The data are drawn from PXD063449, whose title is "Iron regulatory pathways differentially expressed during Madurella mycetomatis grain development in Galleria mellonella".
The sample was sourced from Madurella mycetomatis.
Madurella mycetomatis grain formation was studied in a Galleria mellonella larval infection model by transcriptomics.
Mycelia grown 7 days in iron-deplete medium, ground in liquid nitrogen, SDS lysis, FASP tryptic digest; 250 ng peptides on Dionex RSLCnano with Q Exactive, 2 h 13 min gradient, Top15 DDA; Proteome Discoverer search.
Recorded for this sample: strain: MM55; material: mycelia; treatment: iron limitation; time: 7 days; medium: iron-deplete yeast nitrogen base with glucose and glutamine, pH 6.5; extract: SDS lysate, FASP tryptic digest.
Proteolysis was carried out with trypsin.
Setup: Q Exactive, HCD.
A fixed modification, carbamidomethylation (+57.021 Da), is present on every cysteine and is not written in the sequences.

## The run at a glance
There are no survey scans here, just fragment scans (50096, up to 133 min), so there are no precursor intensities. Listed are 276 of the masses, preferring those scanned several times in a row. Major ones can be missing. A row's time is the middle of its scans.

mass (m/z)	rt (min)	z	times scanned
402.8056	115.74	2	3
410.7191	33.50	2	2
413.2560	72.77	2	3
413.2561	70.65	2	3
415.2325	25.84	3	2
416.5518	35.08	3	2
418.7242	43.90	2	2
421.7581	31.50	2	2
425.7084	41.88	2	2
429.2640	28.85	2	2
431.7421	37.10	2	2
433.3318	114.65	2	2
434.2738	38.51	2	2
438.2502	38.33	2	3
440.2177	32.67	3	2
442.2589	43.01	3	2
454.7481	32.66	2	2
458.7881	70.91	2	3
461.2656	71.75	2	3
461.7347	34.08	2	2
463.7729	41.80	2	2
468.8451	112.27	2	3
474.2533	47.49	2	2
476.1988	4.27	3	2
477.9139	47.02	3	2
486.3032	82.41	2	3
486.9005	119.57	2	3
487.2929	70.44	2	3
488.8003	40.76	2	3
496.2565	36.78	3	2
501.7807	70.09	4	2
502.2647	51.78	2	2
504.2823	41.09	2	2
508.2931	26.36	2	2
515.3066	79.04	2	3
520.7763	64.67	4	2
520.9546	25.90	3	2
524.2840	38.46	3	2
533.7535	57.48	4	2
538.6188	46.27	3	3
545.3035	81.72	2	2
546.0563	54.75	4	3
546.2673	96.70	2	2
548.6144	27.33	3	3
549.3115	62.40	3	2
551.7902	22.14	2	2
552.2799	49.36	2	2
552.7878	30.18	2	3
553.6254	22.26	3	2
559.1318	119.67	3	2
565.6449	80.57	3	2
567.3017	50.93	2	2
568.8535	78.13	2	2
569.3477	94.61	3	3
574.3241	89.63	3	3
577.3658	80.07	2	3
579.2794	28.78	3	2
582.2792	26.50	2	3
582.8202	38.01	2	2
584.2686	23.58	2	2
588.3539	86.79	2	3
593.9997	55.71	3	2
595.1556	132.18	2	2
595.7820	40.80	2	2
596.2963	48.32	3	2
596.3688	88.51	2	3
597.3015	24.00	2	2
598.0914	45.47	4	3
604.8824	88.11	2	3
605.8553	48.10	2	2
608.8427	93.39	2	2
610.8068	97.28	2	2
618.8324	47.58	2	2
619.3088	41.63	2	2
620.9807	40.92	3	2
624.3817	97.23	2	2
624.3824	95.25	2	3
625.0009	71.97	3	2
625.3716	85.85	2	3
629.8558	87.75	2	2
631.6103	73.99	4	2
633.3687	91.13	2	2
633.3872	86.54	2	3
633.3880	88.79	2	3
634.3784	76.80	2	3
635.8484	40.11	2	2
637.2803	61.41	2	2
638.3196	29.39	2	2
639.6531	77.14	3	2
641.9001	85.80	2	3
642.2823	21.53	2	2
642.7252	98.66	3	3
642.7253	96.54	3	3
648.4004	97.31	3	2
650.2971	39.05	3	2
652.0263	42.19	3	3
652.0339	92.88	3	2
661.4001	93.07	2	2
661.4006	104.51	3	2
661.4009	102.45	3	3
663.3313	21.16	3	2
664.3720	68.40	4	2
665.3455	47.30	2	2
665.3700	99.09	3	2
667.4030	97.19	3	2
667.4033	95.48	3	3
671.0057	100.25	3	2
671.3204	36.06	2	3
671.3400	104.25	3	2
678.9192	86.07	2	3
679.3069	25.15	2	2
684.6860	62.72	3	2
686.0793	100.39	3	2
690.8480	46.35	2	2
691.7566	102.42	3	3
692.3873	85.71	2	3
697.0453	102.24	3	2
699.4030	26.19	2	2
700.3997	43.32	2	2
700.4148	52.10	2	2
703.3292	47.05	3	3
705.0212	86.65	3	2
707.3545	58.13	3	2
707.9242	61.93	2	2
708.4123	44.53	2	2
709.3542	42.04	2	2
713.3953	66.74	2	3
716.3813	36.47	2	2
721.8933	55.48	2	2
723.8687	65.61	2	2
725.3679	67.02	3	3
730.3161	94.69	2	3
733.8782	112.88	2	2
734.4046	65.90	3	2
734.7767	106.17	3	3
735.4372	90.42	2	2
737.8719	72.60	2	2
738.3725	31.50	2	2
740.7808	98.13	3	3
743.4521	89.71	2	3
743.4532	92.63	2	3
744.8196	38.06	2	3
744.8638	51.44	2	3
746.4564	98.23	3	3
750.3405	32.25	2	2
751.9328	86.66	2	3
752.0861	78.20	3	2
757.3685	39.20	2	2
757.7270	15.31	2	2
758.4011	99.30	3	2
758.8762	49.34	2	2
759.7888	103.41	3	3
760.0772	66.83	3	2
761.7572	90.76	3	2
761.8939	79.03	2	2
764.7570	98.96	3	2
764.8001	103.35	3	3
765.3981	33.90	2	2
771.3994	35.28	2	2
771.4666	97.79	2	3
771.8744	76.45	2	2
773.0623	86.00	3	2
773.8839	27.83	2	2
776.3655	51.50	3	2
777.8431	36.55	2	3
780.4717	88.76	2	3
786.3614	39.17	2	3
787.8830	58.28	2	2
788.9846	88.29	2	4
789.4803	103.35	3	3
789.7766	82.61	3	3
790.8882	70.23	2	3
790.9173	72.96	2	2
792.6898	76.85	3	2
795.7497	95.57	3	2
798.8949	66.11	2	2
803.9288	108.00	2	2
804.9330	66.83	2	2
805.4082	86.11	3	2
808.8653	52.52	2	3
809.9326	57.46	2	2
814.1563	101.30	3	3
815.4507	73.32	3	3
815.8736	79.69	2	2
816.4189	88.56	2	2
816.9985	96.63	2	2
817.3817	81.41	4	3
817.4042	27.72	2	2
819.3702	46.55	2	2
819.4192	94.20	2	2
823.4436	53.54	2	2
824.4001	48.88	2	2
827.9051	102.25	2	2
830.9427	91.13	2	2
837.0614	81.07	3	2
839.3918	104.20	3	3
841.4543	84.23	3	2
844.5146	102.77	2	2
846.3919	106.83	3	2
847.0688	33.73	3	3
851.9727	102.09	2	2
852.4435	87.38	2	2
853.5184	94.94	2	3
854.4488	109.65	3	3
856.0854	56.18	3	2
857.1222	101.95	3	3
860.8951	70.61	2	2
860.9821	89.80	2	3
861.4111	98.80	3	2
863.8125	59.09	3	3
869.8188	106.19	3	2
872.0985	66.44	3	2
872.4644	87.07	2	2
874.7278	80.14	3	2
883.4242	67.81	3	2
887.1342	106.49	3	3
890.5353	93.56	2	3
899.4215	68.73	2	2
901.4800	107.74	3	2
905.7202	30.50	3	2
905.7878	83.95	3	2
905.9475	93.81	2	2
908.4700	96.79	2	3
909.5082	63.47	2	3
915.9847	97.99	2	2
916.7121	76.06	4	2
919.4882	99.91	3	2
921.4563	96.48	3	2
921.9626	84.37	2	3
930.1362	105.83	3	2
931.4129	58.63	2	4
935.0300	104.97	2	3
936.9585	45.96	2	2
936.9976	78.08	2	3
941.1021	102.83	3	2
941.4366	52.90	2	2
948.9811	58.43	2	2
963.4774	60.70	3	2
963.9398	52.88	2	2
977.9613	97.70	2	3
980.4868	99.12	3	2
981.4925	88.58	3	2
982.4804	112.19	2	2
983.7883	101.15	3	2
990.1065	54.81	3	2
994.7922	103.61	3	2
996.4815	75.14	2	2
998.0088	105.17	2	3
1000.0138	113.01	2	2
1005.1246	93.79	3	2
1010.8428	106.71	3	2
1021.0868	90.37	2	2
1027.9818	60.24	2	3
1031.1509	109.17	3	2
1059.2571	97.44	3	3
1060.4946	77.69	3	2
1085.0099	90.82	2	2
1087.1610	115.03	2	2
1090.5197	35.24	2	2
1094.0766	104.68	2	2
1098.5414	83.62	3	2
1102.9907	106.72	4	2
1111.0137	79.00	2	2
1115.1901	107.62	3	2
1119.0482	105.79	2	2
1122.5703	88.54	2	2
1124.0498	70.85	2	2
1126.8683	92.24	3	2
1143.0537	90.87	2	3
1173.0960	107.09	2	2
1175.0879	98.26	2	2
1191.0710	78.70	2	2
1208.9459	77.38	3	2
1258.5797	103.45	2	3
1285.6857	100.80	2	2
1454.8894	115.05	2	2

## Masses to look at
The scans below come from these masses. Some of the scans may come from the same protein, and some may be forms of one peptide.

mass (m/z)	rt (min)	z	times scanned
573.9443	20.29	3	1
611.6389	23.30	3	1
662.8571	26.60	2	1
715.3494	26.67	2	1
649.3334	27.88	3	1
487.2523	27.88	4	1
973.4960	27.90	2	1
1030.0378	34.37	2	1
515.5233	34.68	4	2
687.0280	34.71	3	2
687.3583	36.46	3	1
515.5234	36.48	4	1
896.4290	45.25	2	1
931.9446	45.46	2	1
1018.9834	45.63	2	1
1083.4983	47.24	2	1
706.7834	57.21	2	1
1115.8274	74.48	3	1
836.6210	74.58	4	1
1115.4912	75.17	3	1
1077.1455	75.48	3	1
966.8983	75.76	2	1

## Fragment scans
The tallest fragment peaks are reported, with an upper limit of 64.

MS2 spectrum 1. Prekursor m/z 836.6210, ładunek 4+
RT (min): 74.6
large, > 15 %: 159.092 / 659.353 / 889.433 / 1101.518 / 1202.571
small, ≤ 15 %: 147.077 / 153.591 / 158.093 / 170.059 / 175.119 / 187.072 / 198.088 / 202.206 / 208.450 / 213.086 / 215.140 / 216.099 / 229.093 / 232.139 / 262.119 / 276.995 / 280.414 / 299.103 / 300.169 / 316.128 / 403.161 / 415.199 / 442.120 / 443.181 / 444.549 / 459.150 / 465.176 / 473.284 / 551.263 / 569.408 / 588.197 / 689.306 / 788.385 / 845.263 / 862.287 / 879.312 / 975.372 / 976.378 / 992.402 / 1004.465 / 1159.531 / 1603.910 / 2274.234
Ranked matches:
1. NNDDEQYIWESSAGGTFNITPDTEGEQLGR, probability 0.90
Peaks accounted for: [(175.119, "y1"), (232.139, "y2"), (473.284, "y4"), (659.353, "y6"), (788.385, "y7"), (889.433, "y8"), (1004.465, "y9"), (1101.518, "y10"), (551.263, "y10(2+)"), (1202.571, "y11"), (229.093, "b2"), (459.150, "b4"), (588.197, "b5"), (879.312, "b7"), (992.402, "b8"), (158.093, "y1-NH3"), (442.120, "b4-NH3"), (862.287, "b7-NH3"), (975.372, "b8-NH3"), (316.128, "a3"), (187.072, "int. EG"), (198.088, "int. SAG-H2O"), (213.086, "int. PD"), (215.140, "int. IT"), (216.099, "int. SAG"), (262.119, "int. FN"), (300.169, "int. IW"), (403.161, "int. WES"), (443.181, "int. PDTE"), (159.092, "imm W"), (976.378, "b8-NH3 isotope")]

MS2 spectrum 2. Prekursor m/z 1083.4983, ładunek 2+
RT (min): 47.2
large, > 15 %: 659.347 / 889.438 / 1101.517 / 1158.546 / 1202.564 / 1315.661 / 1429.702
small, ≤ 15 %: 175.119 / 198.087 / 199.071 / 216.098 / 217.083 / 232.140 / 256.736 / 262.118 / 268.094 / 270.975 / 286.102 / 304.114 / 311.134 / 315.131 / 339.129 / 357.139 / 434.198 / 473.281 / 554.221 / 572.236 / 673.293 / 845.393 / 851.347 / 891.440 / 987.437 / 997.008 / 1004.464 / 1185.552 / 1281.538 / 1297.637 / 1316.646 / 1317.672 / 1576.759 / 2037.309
Compared with scan 1, this peptide measures about 1177.47 Da lighter. The peaks in common include scan 1's y1, y2, y4, y6, y8, y9, y10 and y11.
Ranked matches:
1. ESSAGGTFNITPDTEGEQLGR, probability 0.99
Peaks accounted for: [(175.119, "y1"), (232.140, "y2"), (473.281, "y4"), (659.347, "y6"), (889.438, "y8"), (1004.464, "y9"), (1101.517, "y10"), (1202.564, "y11"), (1429.702, "y13"), (1576.759, "y14"), (217.083, "b2"), (304.114, "b3"), (851.347, "b9"), (987.437, "y9-NH3"), (1297.637, "y12-H2O"), (199.071, "b2-H2O"), (286.102, "b3-H2O"), (357.139, "b4-H2O"), (572.236, "b7-H2O"), (198.087, "int. SAG-H2O"), (216.098, "int. SAG"), (262.118, "int. FN"), (315.131, "int. GEQ")]

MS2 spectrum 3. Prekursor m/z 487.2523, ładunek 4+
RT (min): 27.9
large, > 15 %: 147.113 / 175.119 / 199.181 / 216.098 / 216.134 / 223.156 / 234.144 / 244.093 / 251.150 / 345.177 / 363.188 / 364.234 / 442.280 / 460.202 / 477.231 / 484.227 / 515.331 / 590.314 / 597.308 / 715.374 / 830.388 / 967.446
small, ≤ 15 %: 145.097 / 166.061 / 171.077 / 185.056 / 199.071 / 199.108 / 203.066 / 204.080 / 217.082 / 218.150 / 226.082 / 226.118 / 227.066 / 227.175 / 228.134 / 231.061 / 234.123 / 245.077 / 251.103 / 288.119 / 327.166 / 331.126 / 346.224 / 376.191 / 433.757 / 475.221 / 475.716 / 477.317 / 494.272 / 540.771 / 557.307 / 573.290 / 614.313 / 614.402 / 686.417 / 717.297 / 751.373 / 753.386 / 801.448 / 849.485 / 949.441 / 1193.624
Ranked matches:
1. ILHLKDEQTDYLNESK, probability 0.99
Peaks accounted for: [(147.113, "y1"), (234.144, "y2"), (363.188, "y3"), (477.231, "y4"), (590.314, "y5"), (227.175, "b2"), (364.234, "b3"), (477.317, "b4"), (849.485, "b7"), (1193.624, "b10"), (597.308, "b10(2+)"), (216.134, "y2-H2O"), (345.177, "y3-H2O"), (460.202, "y4-NH3"), (573.290, "y5-NH3"), (346.224, "b3-H2O"), (199.181, "a2"), (199.071, "int. TD-H2O"), (216.098, "int. NE-CO"), (217.082, "int. TD"), (223.156, "int. LH-CO"), (226.082, "int. NE-H2O"), (227.066, "int. DE-H2O"), (228.134, "int. LN"), (244.093, "int. NE"), (245.077, "int. DE"), (251.150, "int. LH"), (331.126, "int. NES"), (494.272, "int. HLKD")]

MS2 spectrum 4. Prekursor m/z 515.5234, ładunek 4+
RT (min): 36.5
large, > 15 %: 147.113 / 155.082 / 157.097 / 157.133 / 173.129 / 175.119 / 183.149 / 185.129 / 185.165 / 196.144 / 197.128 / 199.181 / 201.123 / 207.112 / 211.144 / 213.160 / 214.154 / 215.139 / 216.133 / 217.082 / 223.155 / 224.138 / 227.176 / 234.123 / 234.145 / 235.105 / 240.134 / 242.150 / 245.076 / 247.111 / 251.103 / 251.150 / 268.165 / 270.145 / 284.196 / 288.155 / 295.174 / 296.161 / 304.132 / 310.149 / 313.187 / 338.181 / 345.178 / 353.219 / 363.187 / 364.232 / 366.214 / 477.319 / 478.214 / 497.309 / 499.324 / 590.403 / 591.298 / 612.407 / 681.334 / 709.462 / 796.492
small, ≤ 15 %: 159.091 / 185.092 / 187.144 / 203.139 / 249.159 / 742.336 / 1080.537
Against scan 3, this peptide measures about 113.08 Da heavier. The peaks in common include scan 3's b2, y1, y2 and y3. Shifted by that mass: that scan's b3 to 477.319 (b4 here), b4 to 590.403 (b5 here).
Ranked matches:
1. IILHLKDEQTDYLNESK, probability 0.90
Peaks accounted for: [(147.113, "y1"), (234.145, "y2"), (363.187, "y3"), (227.176, "b2"), (477.319, "b4"), (590.403, "b5"), (216.133, "y2-H2O"), (345.178, "y3-H2O"), (199.181, "a2")]

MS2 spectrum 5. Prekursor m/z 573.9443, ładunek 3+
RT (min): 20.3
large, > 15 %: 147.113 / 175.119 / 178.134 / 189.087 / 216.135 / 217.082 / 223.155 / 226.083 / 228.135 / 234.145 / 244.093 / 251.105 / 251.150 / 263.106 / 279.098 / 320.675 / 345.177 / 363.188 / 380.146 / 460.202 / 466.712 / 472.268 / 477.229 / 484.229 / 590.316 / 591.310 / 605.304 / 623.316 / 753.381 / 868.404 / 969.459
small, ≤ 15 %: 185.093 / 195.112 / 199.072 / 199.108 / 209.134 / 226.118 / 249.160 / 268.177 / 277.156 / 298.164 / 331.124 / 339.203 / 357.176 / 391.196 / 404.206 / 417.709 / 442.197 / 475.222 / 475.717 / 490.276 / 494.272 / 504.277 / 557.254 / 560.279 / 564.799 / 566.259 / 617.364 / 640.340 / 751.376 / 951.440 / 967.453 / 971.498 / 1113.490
Relative to scan 3, this peptide measures about 226.17 Da lighter. Recurring here: scan 3's y1, y2, y3, y4 and y5. Moved by the same mass, divided by the ion's charge: scan 3's b4 to 251.150 (b2 here), b7 to 623.316 (b5 here), b10 to 967.453 (b8 here), b10(2+) to 484.229 (b8(2+) here).
Ranked matches:
1. HLKDEQTDYLNESK, probability 0.99
Peaks accounted for: [(147.113, "y1"), (234.145, "y2"), (363.188, "y3"), (477.229, "y4"), (590.316, "y5"), (753.381, "y6"), (868.404, "y7"), (969.459, "y8"), (251.150, "b2"), (494.272, "b4"), (623.316, "b5"), (751.376, "b6"), (967.453, "b8"), (484.229, "b8(2+)"), (216.135, "y2-H2O"), (345.177, "y3-H2O"), (460.202, "y4-NH3"), (951.440, "y8-H2O"), (605.304, "b5-H2O"), (417.709, "b7-H2O(2+)"), (475.222, "b8-H2O(2+)"), (475.717, "b8-NH3(2+)"), (1113.490, "b9-NH3"), (557.254, "b9-NH3(2+)"), (223.155, "a2"), (189.087, "int. TD-CO"), (199.072, "int. TD-H2O"), (217.082, "int. TD"), (226.083, "int. NE-H2O"), (228.135, "int. LN"), (244.093, "int. NE"), (249.160, "int. YL-CO"), (251.105, "int. DY-CO"), (277.156, "int. YL"), (279.098, "int. DY"), (331.124, "int. NES"), (357.176, "int. LNE"), (380.146, "int. TDY"), (391.196, "int. YLN")]

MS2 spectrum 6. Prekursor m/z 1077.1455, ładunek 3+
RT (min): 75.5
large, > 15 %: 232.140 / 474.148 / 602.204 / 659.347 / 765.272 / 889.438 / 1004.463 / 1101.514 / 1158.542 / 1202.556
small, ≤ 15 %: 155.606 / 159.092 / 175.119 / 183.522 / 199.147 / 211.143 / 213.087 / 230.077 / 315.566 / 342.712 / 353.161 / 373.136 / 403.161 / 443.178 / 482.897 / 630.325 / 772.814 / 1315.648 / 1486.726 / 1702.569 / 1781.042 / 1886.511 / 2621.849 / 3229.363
Against scan 1, this peptide measures about 114.04 Da lighter. The peaks in common include that scan's y1, y2, y6, y8, y9, y10 and y11. Moved by the same mass: scan 1's b5 to 474.148 (b4 here), b7 to 765.272 (b6 here).
Ranked matches:
1. NDDEQYIWESSAGGTFNITPDTEGEQLGR, probability 0.90
Peaks accounted for: [(175.119, "y1"), (232.140, "y2"), (659.347, "y6"), (889.438, "y8"), (1004.463, "y9"), (1101.514, "y10"), (1202.556, "y11"), (1315.648, "y12"), (230.077, "b2"), (474.148, "b4"), (602.204, "b5"), (765.272, "b6"), (213.087, "int. PD"), (373.136, "int. DEQ"), (403.161, "int. WES"), (443.178, "int. PDTE"), (159.092, "imm W")]

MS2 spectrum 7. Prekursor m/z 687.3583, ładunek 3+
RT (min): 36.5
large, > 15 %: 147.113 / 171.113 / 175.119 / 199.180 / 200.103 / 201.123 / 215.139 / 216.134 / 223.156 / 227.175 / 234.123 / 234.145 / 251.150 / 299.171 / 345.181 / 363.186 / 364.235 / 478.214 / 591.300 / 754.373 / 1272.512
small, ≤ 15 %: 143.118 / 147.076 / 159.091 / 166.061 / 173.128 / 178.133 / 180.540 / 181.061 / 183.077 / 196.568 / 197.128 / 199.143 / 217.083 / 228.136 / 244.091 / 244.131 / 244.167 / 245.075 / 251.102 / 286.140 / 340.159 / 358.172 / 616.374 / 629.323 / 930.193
Compared with scan 4, this peptide measures about 0.99 Da heavier. Shared peaks include that scan's b2, y1, y2 and y3.
Ranked matches:
1. IILHLKDEQTDYLN(deam)ESK, probability 0.90
Peaks accounted for: [(147.113, "y1"), (234.145, "y2"), (363.186, "y3"), (478.214, "y4"), (591.300, "y5"), (227.175, "b2"), (216.134, "y2-H2O"), (345.181, "y3-H2O"), (199.180, "a2"), (364.235, "int. ILH")]

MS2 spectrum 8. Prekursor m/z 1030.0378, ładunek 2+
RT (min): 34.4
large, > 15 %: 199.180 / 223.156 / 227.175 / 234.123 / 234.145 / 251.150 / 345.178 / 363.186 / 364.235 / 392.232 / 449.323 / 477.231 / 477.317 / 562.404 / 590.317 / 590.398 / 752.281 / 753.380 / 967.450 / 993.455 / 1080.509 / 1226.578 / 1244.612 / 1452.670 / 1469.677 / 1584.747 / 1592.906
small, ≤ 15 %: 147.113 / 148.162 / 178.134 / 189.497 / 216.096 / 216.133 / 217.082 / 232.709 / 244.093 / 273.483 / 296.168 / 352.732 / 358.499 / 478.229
The same neutral mass as scan 4, at another charge, but 2 min earlier. Recurring here: scan 4's b2, b4, b5, y1, y2 and y3.
Ranked matches:
1. IILHLKDEQTDYLNESK, probability 0.99
Peaks accounted for: [(147.113, "y1"), (234.145, "y2"), (363.186, "y3"), (477.231, "y4"), (590.317, "y5"), (753.380, "y6"), (1469.677, "y12"), (227.175, "b2"), (477.317, "b4"), (590.398, "b5"), (216.133, "y2-H2O"), (345.178, "y3-H2O"), (199.180, "a2"), (449.323, "a4"), (562.404, "a5"), (216.096, "int. NE-CO"), (217.082, "int. TD"), (223.156, "int. LH-CO"), (244.093, "int. NE"), (251.150, "int. LH"), (364.235, "int. ILH")]

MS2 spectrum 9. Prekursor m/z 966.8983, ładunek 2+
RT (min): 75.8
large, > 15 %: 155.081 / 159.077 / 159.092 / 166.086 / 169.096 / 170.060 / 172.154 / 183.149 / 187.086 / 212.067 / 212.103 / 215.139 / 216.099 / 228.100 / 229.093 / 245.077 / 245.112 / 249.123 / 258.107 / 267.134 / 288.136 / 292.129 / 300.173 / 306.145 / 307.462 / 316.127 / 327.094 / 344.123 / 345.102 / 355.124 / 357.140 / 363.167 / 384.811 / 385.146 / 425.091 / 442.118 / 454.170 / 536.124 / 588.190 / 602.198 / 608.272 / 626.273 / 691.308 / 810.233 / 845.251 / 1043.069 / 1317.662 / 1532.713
Ranked matches:
1. NNDDEQYIWESSAGGTF, probability 0.90
Peaks accounted for: [(166.086, "y1"), (267.134, "y2"), (626.273, "y7"), (229.093, "b2"), (344.123, "b3"), (588.190, "b5"), (249.123, "y2-H2O"), (306.145, "y3-H2O"), (363.167, "y4-H2O"), (608.272, "y7-H2O"), (212.067, "b2-NH3"), (327.094, "b3-NH3"), (442.118, "b4-NH3"), (316.127, "a3"), (159.077, "int. SA"), (216.099, "int. SAG"), (245.077, "int. DE"), (258.107, "int. EQ"), (292.129, "int. QY"), (300.173, "int. IW"), (345.102, "int. NDD"), (159.092, "imm W")]

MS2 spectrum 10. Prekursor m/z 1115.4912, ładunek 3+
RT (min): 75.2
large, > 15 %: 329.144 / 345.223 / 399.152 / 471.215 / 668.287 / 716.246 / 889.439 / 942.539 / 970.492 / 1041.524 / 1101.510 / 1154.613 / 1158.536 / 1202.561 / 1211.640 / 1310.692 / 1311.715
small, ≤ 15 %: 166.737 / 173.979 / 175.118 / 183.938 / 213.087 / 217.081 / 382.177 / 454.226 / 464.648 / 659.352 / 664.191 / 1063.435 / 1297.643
Ranked matches:
1. NNDDEQYIWESSAGGTFNITPDTEGEQLGR picked at isotope +1, probability 0.55
2. something else, probability 0.45
Peaks accounted for: [(175.118, "y1"), (345.223, "y3"), (659.352, "y6"), (889.439, "y8"), (1101.510, "y10"), (1202.561, "y11"), (716.246, "b6"), (1297.643, "y12-H2O")]

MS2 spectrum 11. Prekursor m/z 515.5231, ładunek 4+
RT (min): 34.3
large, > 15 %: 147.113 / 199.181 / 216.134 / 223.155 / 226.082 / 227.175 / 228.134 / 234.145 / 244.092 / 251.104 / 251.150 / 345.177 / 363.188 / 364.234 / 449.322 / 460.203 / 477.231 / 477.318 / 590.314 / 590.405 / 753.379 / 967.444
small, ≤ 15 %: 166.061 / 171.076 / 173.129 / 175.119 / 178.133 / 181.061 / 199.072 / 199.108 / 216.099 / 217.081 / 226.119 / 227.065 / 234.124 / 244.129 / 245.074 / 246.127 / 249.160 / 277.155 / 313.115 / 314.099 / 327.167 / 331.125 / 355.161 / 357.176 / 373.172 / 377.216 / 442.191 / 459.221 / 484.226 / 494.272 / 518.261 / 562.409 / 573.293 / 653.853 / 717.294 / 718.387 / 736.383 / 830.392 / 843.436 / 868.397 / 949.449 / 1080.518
Same precursor as scan 4, but 2 min earlier. Recurring here: scan 4's b2, b4, b5, y1, y2 and y3.
Ranked matches:
1. IILHLKDEQTDYLNESK, probability 0.99
Peaks accounted for: [(147.113, "y1"), (234.145, "y2"), (363.188, "y3"), (477.231, "y4"), (590.314, "y5"), (753.379, "y6"), (868.397, "y7"), (227.175, "b2"), (477.318, "b4"), (590.405, "b5"), (653.853, "b11(2+)"), (216.134, "y2-H2O"), (345.177, "y3-H2O"), (459.221, "y4-H2O"), (460.203, "y4-NH3"), (573.293, "y5-NH3"), (199.181, "a2"), (449.322, "a4"), (562.409, "a5"), (199.072, "int. TD-H2O"), (216.099, "int. NE-CO"), (217.081, "int. TD"), (223.155, "int. LH-CO"), (226.082, "int. NE-H2O"), (228.134, "int. LN"), (244.092, "int. NE"), (244.129, "int. KD"), (249.160, "int. YL-CO"), (251.150, "int. LH"), (277.155, "int. YL"), (313.115, "int. NES-H2O"), (331.125, "int. NES"), (355.161, "int. KDE-H2O"), (357.176, "int. LNE"), (364.234, "int. ILH"), (373.172, "int. KDE"), (494.272, "int. HLKD")]

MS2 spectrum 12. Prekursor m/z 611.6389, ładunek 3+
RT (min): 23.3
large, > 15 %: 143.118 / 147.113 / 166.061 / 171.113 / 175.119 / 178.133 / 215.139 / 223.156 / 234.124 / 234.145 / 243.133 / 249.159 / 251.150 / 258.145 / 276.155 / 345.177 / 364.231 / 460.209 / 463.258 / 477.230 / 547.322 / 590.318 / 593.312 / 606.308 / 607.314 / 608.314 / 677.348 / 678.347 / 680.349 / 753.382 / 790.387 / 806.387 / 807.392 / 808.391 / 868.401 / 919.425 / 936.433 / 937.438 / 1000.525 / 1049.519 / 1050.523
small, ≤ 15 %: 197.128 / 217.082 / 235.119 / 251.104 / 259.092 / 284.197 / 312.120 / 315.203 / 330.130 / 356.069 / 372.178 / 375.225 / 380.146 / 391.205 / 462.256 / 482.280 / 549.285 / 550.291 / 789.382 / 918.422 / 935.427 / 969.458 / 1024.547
Relative to scan 5, this peptide measures about 113.08 Da heavier. Shared peaks include that scan's y1, y2, y4, y5, y6, y7 and y8. Moved by the same mass: that scan's b2 to 364.231 (b3 here).
Ranked matches:
1. LHLKDEQTDYLNESK, probability 0.99
Peaks accounted for: [(147.113, "y1"), (234.145, "y2"), (477.230, "y4"), (590.318, "y5"), (753.382, "y6"), (868.401, "y7"), (969.458, "y8"), (251.150, "b2"), (364.231, "b3"), (345.177, "y3-H2O"), (460.209, "y4-NH3"), (223.156, "a2"), (380.146, "int. TDY")]

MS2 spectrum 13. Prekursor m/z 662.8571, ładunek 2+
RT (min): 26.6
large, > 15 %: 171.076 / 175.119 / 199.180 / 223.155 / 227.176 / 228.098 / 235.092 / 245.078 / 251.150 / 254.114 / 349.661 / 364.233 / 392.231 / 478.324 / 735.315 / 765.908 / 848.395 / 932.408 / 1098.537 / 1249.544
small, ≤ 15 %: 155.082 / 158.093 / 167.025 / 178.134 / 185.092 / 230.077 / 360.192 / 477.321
Against scan 8, the neutral mass is about 734.36 Da lighter. Recurring here: that scan's b2 and b4. Shifted by that mass: that scan's y12 to 735.315 (y6 here).
Ranked matches:
1. IILHLKDEQTD, probability 0.65
2. something else, probability 0.35
Peaks accounted for: [(235.092, "y2"), (735.315, "y6"), (848.395, "y7"), (1098.537, "y9"), (227.176, "b2"), (477.321, "b4"), (199.180, "a2"), (364.233, "int. ILH")]

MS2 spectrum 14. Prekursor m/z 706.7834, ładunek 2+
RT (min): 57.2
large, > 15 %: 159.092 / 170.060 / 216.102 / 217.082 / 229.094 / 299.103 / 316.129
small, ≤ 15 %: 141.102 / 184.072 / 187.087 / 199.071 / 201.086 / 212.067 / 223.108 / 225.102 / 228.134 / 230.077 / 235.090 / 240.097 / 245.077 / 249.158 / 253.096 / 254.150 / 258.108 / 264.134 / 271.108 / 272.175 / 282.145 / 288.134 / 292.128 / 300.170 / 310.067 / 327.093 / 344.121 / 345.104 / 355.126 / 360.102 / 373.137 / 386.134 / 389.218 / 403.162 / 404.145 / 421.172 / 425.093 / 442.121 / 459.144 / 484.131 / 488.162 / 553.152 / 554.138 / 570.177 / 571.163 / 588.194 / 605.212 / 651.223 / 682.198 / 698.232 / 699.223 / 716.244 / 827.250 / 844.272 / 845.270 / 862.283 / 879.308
Against scan 9, this peptide measures about 520.23 Da lighter. The peaks in common include scan 9's b2, b3 and b5.
Ranked matches:
1. NNDDEQYIWES, probability 0.99
Peaks accounted for: [(235.090, "y2"), (421.172, "y3"), (229.094, "b2"), (344.121, "b3"), (459.144, "b4"), (588.194, "b5"), (716.244, "b6"), (879.308, "b7"), (217.082, "y2-H2O"), (403.162, "y3-H2O"), (212.067, "b2-NH3"), (327.093, "b3-NH3"), (442.121, "b4-NH3"), (570.177, "b5-H2O"), (571.163, "b5-NH3"), (698.232, "b6-H2O"), (699.223, "b6-NH3"), (862.283, "b7-NH3"), (316.129, "a3"), (230.077, "int. ND"), (240.097, "int. EQ-H2O"), (245.077, "int. DE"), (258.108, "int. EQ"), (264.134, "int. QY-CO"), (272.175, "int. IW-CO"), (292.128, "int. QY"), (300.170, "int. IW"), (345.104, "int. NDD"), (355.126, "int. DEQ-H2O"), (360.102, "int. DDE"), (373.137, "int. DEQ"), (488.162, "int. DDEQ"), (159.092, "imm W")]

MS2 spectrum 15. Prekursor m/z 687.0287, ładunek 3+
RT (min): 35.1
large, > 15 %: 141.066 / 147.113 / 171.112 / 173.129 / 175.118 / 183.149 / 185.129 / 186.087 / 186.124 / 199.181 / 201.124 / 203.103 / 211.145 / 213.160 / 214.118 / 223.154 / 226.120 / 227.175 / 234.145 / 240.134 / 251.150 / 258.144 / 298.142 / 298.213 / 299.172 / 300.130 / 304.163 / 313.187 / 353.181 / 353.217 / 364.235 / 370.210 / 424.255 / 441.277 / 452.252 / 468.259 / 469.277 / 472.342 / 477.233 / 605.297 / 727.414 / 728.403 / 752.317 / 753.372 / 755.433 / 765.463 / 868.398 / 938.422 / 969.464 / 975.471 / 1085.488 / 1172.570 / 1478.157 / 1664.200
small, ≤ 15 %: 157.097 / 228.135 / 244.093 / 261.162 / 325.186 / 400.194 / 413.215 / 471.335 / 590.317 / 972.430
Same neutral mass as scan 4, at another charge. Recurring here: that scan's b2, y1 and y2.
Ranked matches:
1. IILHLKDEQTDYLNESK, probability 0.99
Peaks accounted for: [(147.113, "y1"), (234.145, "y2"), (477.233, "y4"), (590.317, "y5"), (753.372, "y6"), (868.398, "y7"), (969.464, "y8"), (227.175, "b2"), (199.181, "a2")]

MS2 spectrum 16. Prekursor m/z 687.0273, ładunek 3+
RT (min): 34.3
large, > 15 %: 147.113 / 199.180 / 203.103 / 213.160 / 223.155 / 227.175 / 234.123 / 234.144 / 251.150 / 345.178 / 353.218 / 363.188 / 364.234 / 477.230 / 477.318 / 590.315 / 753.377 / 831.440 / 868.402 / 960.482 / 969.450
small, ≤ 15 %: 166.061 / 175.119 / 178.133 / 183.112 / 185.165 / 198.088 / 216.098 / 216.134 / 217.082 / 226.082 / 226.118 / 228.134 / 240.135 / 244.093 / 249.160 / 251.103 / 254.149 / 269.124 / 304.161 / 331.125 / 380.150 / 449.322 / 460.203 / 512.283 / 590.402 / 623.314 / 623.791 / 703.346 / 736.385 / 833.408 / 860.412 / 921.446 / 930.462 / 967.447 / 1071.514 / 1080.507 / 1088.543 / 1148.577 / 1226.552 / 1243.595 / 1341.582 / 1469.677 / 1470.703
The same neutral mass as scan 8, in a different charge state and at about the same time. The peaks in common include that scan's b5, y1, y2, y3, y4, y5, y6 and y12.
Ranked matches:
1. IILHLKDEQTDYLNESK, probability 0.99
Peaks accounted for: [(147.113, "y1"), (234.144, "y2"), (363.188, "y3"), (477.230, "y4"), (590.315, "y5"), (753.377, "y6"), (868.402, "y7"), (969.450, "y8"), (1226.552, "y10"), (1341.582, "y11"), (1469.677, "y12"), (860.412, "y14(2+)"), (227.175, "b2"), (477.318, "b4"), (590.402, "b5"), (216.134, "y2-H2O"), (345.178, "y3-H2O"), (460.203, "y4-NH3"), (199.180, "a2"), (449.322, "a4"), (216.098, "int. NE-CO"), (217.082, "int. TD"), (223.155, "int. LH-CO"), (226.082, "int. NE-H2O"), (228.134, "int. LN"), (244.093, "int. NE"), (251.150, "int. LH"), (331.125, "int. NES"), (364.234, "int. ILH")]

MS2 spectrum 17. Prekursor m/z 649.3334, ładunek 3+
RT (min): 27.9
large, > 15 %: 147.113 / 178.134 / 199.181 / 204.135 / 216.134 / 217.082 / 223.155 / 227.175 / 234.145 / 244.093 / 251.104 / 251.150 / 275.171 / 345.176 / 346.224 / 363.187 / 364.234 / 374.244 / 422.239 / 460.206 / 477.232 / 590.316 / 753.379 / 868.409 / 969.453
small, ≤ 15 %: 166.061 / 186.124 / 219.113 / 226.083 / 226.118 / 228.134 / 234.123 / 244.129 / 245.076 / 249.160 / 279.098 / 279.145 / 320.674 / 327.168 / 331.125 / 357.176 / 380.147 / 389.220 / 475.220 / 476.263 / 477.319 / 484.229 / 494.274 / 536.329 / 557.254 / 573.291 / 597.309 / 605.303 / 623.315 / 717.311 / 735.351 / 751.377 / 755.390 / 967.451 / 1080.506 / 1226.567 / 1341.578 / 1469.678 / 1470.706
The same neutral mass as scan 3, in a different charge state and at about the same time. Recurring here: that scan's b3, b4, b10(2+), y1, y2, y3, y4 and y5.
Ranked matches:
1. ILHLKDEQTDYLNESK, probability 0.99
Peaks accounted for: [(147.113, "y1"), (234.145, "y2"), (363.187, "y3"), (477.232, "y4"), (590.316, "y5"), (753.379, "y6"), (868.409, "y7"), (969.453, "y8"), (1226.567, "y10"), (1341.578, "y11"), (1469.678, "y12"), (735.351, "y12(2+)"), (227.175, "b2"), (364.234, "b3"), (477.319, "b4"), (597.309, "b10(2+)"), (216.134, "y2-H2O"), (345.176, "y3-H2O"), (460.206, "y4-NH3"), (573.291, "y5-NH3"), (346.224, "b3-H2O"), (199.181, "a2"), (217.082, "int. TD"), (223.155, "int. LH-CO"), (226.083, "int. NE-H2O"), (228.134, "int. LN"), (244.093, "int. NE"), (244.129, "int. KD"), (245.076, "int. DE"), (251.104, "int. DY-CO"), (251.150, "int. LH"), (279.098, "int. DY"), (331.125, "int. NES"), (357.176, "int. LNE"), (380.147, "int. TDY"), (494.274, "int. HLKD")]

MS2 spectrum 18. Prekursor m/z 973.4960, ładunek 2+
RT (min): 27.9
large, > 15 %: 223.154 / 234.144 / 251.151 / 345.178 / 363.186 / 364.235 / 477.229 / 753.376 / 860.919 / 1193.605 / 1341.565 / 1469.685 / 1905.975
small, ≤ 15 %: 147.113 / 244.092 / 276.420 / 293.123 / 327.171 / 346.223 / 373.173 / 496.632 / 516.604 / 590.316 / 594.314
The same neutral mass as scan 17, in a different charge state and at about the same time. The peaks in common include scan 17's y1, y2, y3, y4, y5, y6, y11 and y12.
Ranked matches:
1. ILHLKDEQTDYLNESK, probability 0.98
Peaks accounted for: [(147.113, "y1"), (234.144, "y2"), (363.186, "y3"), (477.229, "y4"), (590.316, "y5"), (753.376, "y6"), (1341.565, "y11"), (1469.685, "y12"), (364.235, "b3"), (1193.605, "b10"), (345.178, "y3-H2O"), (346.223, "b3-H2O"), (223.154, "int. LH-CO"), (244.092, "int. NE"), (251.151, "int. LH"), (373.173, "int. KDE")]

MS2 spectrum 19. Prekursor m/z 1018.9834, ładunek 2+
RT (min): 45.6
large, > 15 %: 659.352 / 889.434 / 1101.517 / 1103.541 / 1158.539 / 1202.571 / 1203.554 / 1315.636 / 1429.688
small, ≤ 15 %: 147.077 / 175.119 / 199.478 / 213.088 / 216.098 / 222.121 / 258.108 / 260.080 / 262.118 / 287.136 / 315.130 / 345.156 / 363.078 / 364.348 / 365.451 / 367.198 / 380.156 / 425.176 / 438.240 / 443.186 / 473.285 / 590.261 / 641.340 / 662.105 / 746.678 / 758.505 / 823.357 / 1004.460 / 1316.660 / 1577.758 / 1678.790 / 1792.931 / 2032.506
Relative to scan 2, the neutral mass is about 129.03 Da lighter. Recurring here: that scan's y1, y4, y6, y8, y9, y10, y11 and y13.
Ranked matches:
1. SSAGGTFNITPDTEGEQLGR, probability 0.90
Peaks accounted for: [(175.119, "y1"), (473.285, "y4"), (659.352, "y6"), (889.434, "y8"), (1004.460, "y9"), (1101.517, "y10"), (1202.571, "y11"), (1315.636, "y12"), (1429.688, "y13"), (641.340, "y6-H2O"), (443.186, "b6-H2O"), (590.261, "b7-H2O"), (147.077, "a2"), (213.088, "int. PD"), (216.098, "int. SAG"), (258.108, "int. EQ"), (262.118, "int. FN"), (287.136, "int. AGGT"), (315.130, "int. GEQ")]

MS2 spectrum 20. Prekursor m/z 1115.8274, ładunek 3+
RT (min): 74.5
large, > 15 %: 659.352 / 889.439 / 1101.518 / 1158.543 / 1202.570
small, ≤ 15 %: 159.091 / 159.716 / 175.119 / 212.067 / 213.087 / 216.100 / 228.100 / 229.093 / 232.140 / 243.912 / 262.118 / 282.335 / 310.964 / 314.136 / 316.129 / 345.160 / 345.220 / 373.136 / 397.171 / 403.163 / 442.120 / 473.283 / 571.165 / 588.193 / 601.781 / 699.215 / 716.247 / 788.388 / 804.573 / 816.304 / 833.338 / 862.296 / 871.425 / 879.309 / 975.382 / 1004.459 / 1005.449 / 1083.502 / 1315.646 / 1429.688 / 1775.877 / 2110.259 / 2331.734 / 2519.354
Ranked matches:
1. NNDDEQYIWESSAGGTFNITPDTEGEQLGR picked at isotope +2, probability 0.99
Peaks accounted for: [(175.119, "y1"), (232.140, "y2"), (345.220, "y3"), (473.283, "y4"), (659.352, "y6"), (788.388, "y7"), (889.439, "y8"), (1004.459, "y9"), (1101.518, "y10"), (1202.570, "y11"), (601.781, "y11(2+)"), (1315.646, "y12"), (1429.688, "y13"), (1083.502, "y21(2+)"), (229.093, "b2"), (588.193, "b5"), (716.247, "b6"), (879.309, "b7"), (871.425, "y8-H2O"), (212.067, "b2-NH3"), (442.120, "b4-NH3"), (571.165, "b5-NH3"), (699.215, "b6-NH3"), (316.129, "a3"), (213.087, "int. PD"), (216.100, "int. SAG"), (262.118, "int. FN"), (314.136, "int. TPD"), (373.136, "int. DEQ"), (403.163, "int. WES"), (159.091, "imm W")]

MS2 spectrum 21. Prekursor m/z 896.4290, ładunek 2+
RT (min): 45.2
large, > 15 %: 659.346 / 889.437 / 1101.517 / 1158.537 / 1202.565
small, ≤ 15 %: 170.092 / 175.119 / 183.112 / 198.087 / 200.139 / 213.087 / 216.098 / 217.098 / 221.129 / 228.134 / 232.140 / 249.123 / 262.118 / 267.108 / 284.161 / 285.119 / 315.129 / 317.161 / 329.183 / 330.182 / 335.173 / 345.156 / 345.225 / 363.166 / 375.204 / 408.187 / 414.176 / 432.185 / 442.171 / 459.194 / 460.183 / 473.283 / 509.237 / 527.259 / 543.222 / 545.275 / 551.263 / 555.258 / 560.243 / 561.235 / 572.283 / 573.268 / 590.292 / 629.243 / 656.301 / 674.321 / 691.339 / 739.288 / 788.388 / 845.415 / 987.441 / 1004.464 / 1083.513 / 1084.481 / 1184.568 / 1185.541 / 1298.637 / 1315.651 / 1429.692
Against scan 19, the neutral mass is about 245.11 Da lighter. Recurring here: that scan's y1, y4, y6, y8, y10, y11, y12 and y13.
Ranked matches:
1. GGTFNITPDTEGEQLGR, probability 0.99
Peaks accounted for: [(175.119, "y1"), (232.140, "y2"), (345.225, "y3"), (473.283, "y4"), (659.346, "y6"), (889.437, "y8"), (1101.517, "y10"), (551.263, "y10(2+)"), (1202.565, "y11"), (1315.651, "y12"), (1429.692, "y13"), (216.098, "b3"), (363.166, "b4"), (590.292, "b6"), (691.339, "b7"), (788.388, "b8"), (1004.464, "b10"), (1083.513, "y10-H2O"), (1084.481, "y10-NH3"), (1185.541, "y11-NH3"), (198.087, "b3-H2O"), (345.156, "b4-H2O"), (459.194, "b5-H2O"), (460.183, "b5-NH3"), (572.283, "b6-H2O"), (573.268, "b6-NH3"), (674.321, "b7-NH3"), (987.441, "b10-NH3"), (335.173, "a4"), (200.139, "int. NI-CO"), (213.087, "int. PD"), (221.129, "int. TF-CO"), (228.134, "int. NI"), (249.123, "int. TF"), (262.118, "int. FN"), (315.129, "int. GEQ"), (329.183, "int. NIT"), (375.204, "int. FNI"), (629.243, "int. PDTEGE")]

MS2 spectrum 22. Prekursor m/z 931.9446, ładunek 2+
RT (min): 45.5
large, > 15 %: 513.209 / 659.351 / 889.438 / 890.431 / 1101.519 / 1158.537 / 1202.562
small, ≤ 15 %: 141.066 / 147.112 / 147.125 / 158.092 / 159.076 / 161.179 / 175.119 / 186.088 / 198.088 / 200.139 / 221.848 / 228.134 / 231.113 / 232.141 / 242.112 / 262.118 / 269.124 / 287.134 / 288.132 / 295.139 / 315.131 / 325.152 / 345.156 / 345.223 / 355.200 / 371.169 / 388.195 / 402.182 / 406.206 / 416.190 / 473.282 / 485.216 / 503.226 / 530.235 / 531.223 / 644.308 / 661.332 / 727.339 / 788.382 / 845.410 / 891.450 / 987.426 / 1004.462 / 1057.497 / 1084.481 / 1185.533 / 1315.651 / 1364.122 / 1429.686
Compared with scan 21, the neutral mass is about 71.03 Da heavier. The peaks in common include that scan's y3, y4, y6, y8, y10, y11, y12 and y13. Shifted by that mass: that scan's b3 to 287.134 (b4 here), b6 to 661.332 (b7 here).
Ranked matches:
1. AGGTFNITPDTEGEQLGR, probability 0.99
Peaks accounted for: [(175.119, "y1"), (232.141, "y2"), (345.223, "y3"), (473.282, "y4"), (659.351, "y6"), (788.382, "y7"), (889.438, "y8"), (1004.462, "y9"), (1101.519, "y10"), (1202.562, "y11"), (1315.651, "y12"), (1429.686, "y13"), (186.088, "b3"), (287.134, "b4"), (661.332, "b7"), (987.426, "y9-NH3"), (1084.481, "y10-NH3"), (1185.533, "y11-NH3"), (269.124, "b4-H2O"), (416.190, "b5-H2O"), (530.235, "b6-H2O"), (531.223, "b6-NH3"), (644.308, "b7-NH3"), (1057.497, "b11-H2O"), (158.092, "a3"), (141.066, "int. GT-H2O"), (159.076, "int. GT"), (200.139, "int. NI-CO"), (228.134, "int. NI"), (262.118, "int. FN"), (315.131, "int. GEQ")]

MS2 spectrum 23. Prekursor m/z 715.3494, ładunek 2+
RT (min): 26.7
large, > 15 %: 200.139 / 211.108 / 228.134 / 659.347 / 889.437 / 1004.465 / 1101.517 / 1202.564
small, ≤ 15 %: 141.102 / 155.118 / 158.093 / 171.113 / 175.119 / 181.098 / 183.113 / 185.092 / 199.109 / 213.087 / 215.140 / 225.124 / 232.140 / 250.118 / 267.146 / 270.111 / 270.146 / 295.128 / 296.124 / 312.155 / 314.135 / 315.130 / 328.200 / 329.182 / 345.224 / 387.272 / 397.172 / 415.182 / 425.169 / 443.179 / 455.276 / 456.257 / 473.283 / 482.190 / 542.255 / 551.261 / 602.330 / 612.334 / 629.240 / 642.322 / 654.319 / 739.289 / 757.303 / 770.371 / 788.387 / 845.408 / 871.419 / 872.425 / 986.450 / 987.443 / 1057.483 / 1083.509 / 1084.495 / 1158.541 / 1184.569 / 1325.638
Compared with scan 21, this peptide measures about 362.16 Da lighter. The peaks in common include scan 21's y2, y3, y4, y6, y8, y10, y10(2+) and y11. Moved by the same mass: that scan's b6 to 228.134 (b2 here), b7 to 329.182 (b3 here).
Ranked matches:
1. NITPDTEGEQLGR, probability 0.99
Peaks accounted for: [(175.119, "y1"), (232.140, "y2"), (345.224, "y3"), (473.283, "y4"), (602.330, "y5"), (659.347, "y6"), (788.387, "y7"), (889.437, "y8"), (1004.465, "y9"), (1101.517, "y10"), (551.261, "y10(2+)"), (1202.564, "y11"), (228.134, "b2"), (329.182, "b3"), (158.093, "y1-NH3"), (328.200, "y3-NH3"), (456.257, "y4-NH3"), (871.419, "y8-H2O"), (986.450, "y9-H2O"), (987.443, "y9-NH3"), (1083.509, "y10-H2O"), (1084.495, "y10-NH3"), (542.255, "y10-H2O(2+)"), (211.108, "b2-NH3"), (312.155, "b3-NH3"), (200.139, "a2"), (171.113, "int. LG"), (181.098, "int. TP-H2O"), (185.092, "int. PD-CO"), (199.109, "int. TP"), (213.087, "int. PD"), (215.140, "int. IT"), (296.124, "int. TPD-H2O"), (314.135, "int. TPD"), (315.130, "int. GEQ"), (415.182, "int. TPDT"), (443.179, "int. PDTE"), (629.240, "int. PDTEGE")]

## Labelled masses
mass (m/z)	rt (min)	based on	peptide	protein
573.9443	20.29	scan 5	HLKDEQTDYLNESK	Heat shock protein 90 (A0A175VT02)
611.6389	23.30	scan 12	LHLKDEQTDYLNESK	Heat shock protein 90 (A0A175VT02)
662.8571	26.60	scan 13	IILHLKDEQTD (uncertain)	Heat shock protein 90 (A0A175VT02), if the peptide is right
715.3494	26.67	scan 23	NITPDTEGEQLGR	Heat shock protein 90 (A0A175VT02)
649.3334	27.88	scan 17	ILHLKDEQTDYLNESK	Heat shock protein 90 (A0A175VT02)
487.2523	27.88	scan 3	ILHLKDEQTDYLNESK	Heat shock protein 90 (A0A175VT02)
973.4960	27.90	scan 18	ILHLKDEQTDYLNESK	Heat shock protein 90 (A0A175VT02)
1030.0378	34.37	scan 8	IILHLKDEQTDYLNESK	Heat shock protein 90 (A0A175VT02)
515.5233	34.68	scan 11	IILHLKDEQTDYLNESK	Heat shock protein 90 (A0A175VT02)
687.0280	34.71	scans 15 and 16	IILHLKDEQTDYLNESK	Heat shock protein 90 (A0A175VT02)
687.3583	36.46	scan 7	IILHLKDEQTDYLN(deam)ESK	Heat shock protein 90 (A0A175VT02)
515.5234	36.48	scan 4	IILHLKDEQTDYLNESK	Heat shock protein 90 (A0A175VT02)
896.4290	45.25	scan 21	GGTFNITPDTEGEQLGR	Heat shock protein 90 (A0A175VT02)
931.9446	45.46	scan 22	AGGTFNITPDTEGEQLGR	Heat shock protein 90 (A0A175VT02)
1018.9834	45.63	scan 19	SSAGGTFNITPDTEGEQLGR	Heat shock protein 90 (A0A175VT02)
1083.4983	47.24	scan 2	ESSAGGTFNITPDTEGEQLGR	Heat shock protein 90 (A0A175VT02)
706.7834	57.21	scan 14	NNDDEQYIWES	Heat shock protein 90 (A0A175VT02)
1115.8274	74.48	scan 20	NNDDEQYIWESSAGGTFNITPDTEGEQLGR picked at isotope +2	Heat shock protein 90 (A0A175VT02)
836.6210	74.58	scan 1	NNDDEQYIWESSAGGTFNITPDTEGEQLGR	Heat shock protein 90 (A0A175VT02)
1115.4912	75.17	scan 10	NNDDEQYIWESSAGGTFNITPDTEGEQLGR picked at isotope +1 (uncertain)	Heat shock protein 90 (A0A175VT02), if the peptide is right
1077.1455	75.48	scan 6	NDDEQYIWESSAGGTFNITPDTEGEQLGR	Heat shock protein 90 (A0A175VT02)
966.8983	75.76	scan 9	NNDDEQYIWESSAGGTF	Heat shock protein 90 (A0A175VT02)

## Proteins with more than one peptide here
- Scans 1, 2, 3, 4, 5, 6, 7, 8, 9, 11, 12, 14, 15, 16, 17, 18, 19, 20, 21, 22 and 23: 13 peptides of Heat shock protein 90 (MMYC01_207924, A0A175VT02). These scans cover residues 139-168 and 172-188 of its 703 residues. Scans 10 and 13 may belong here too.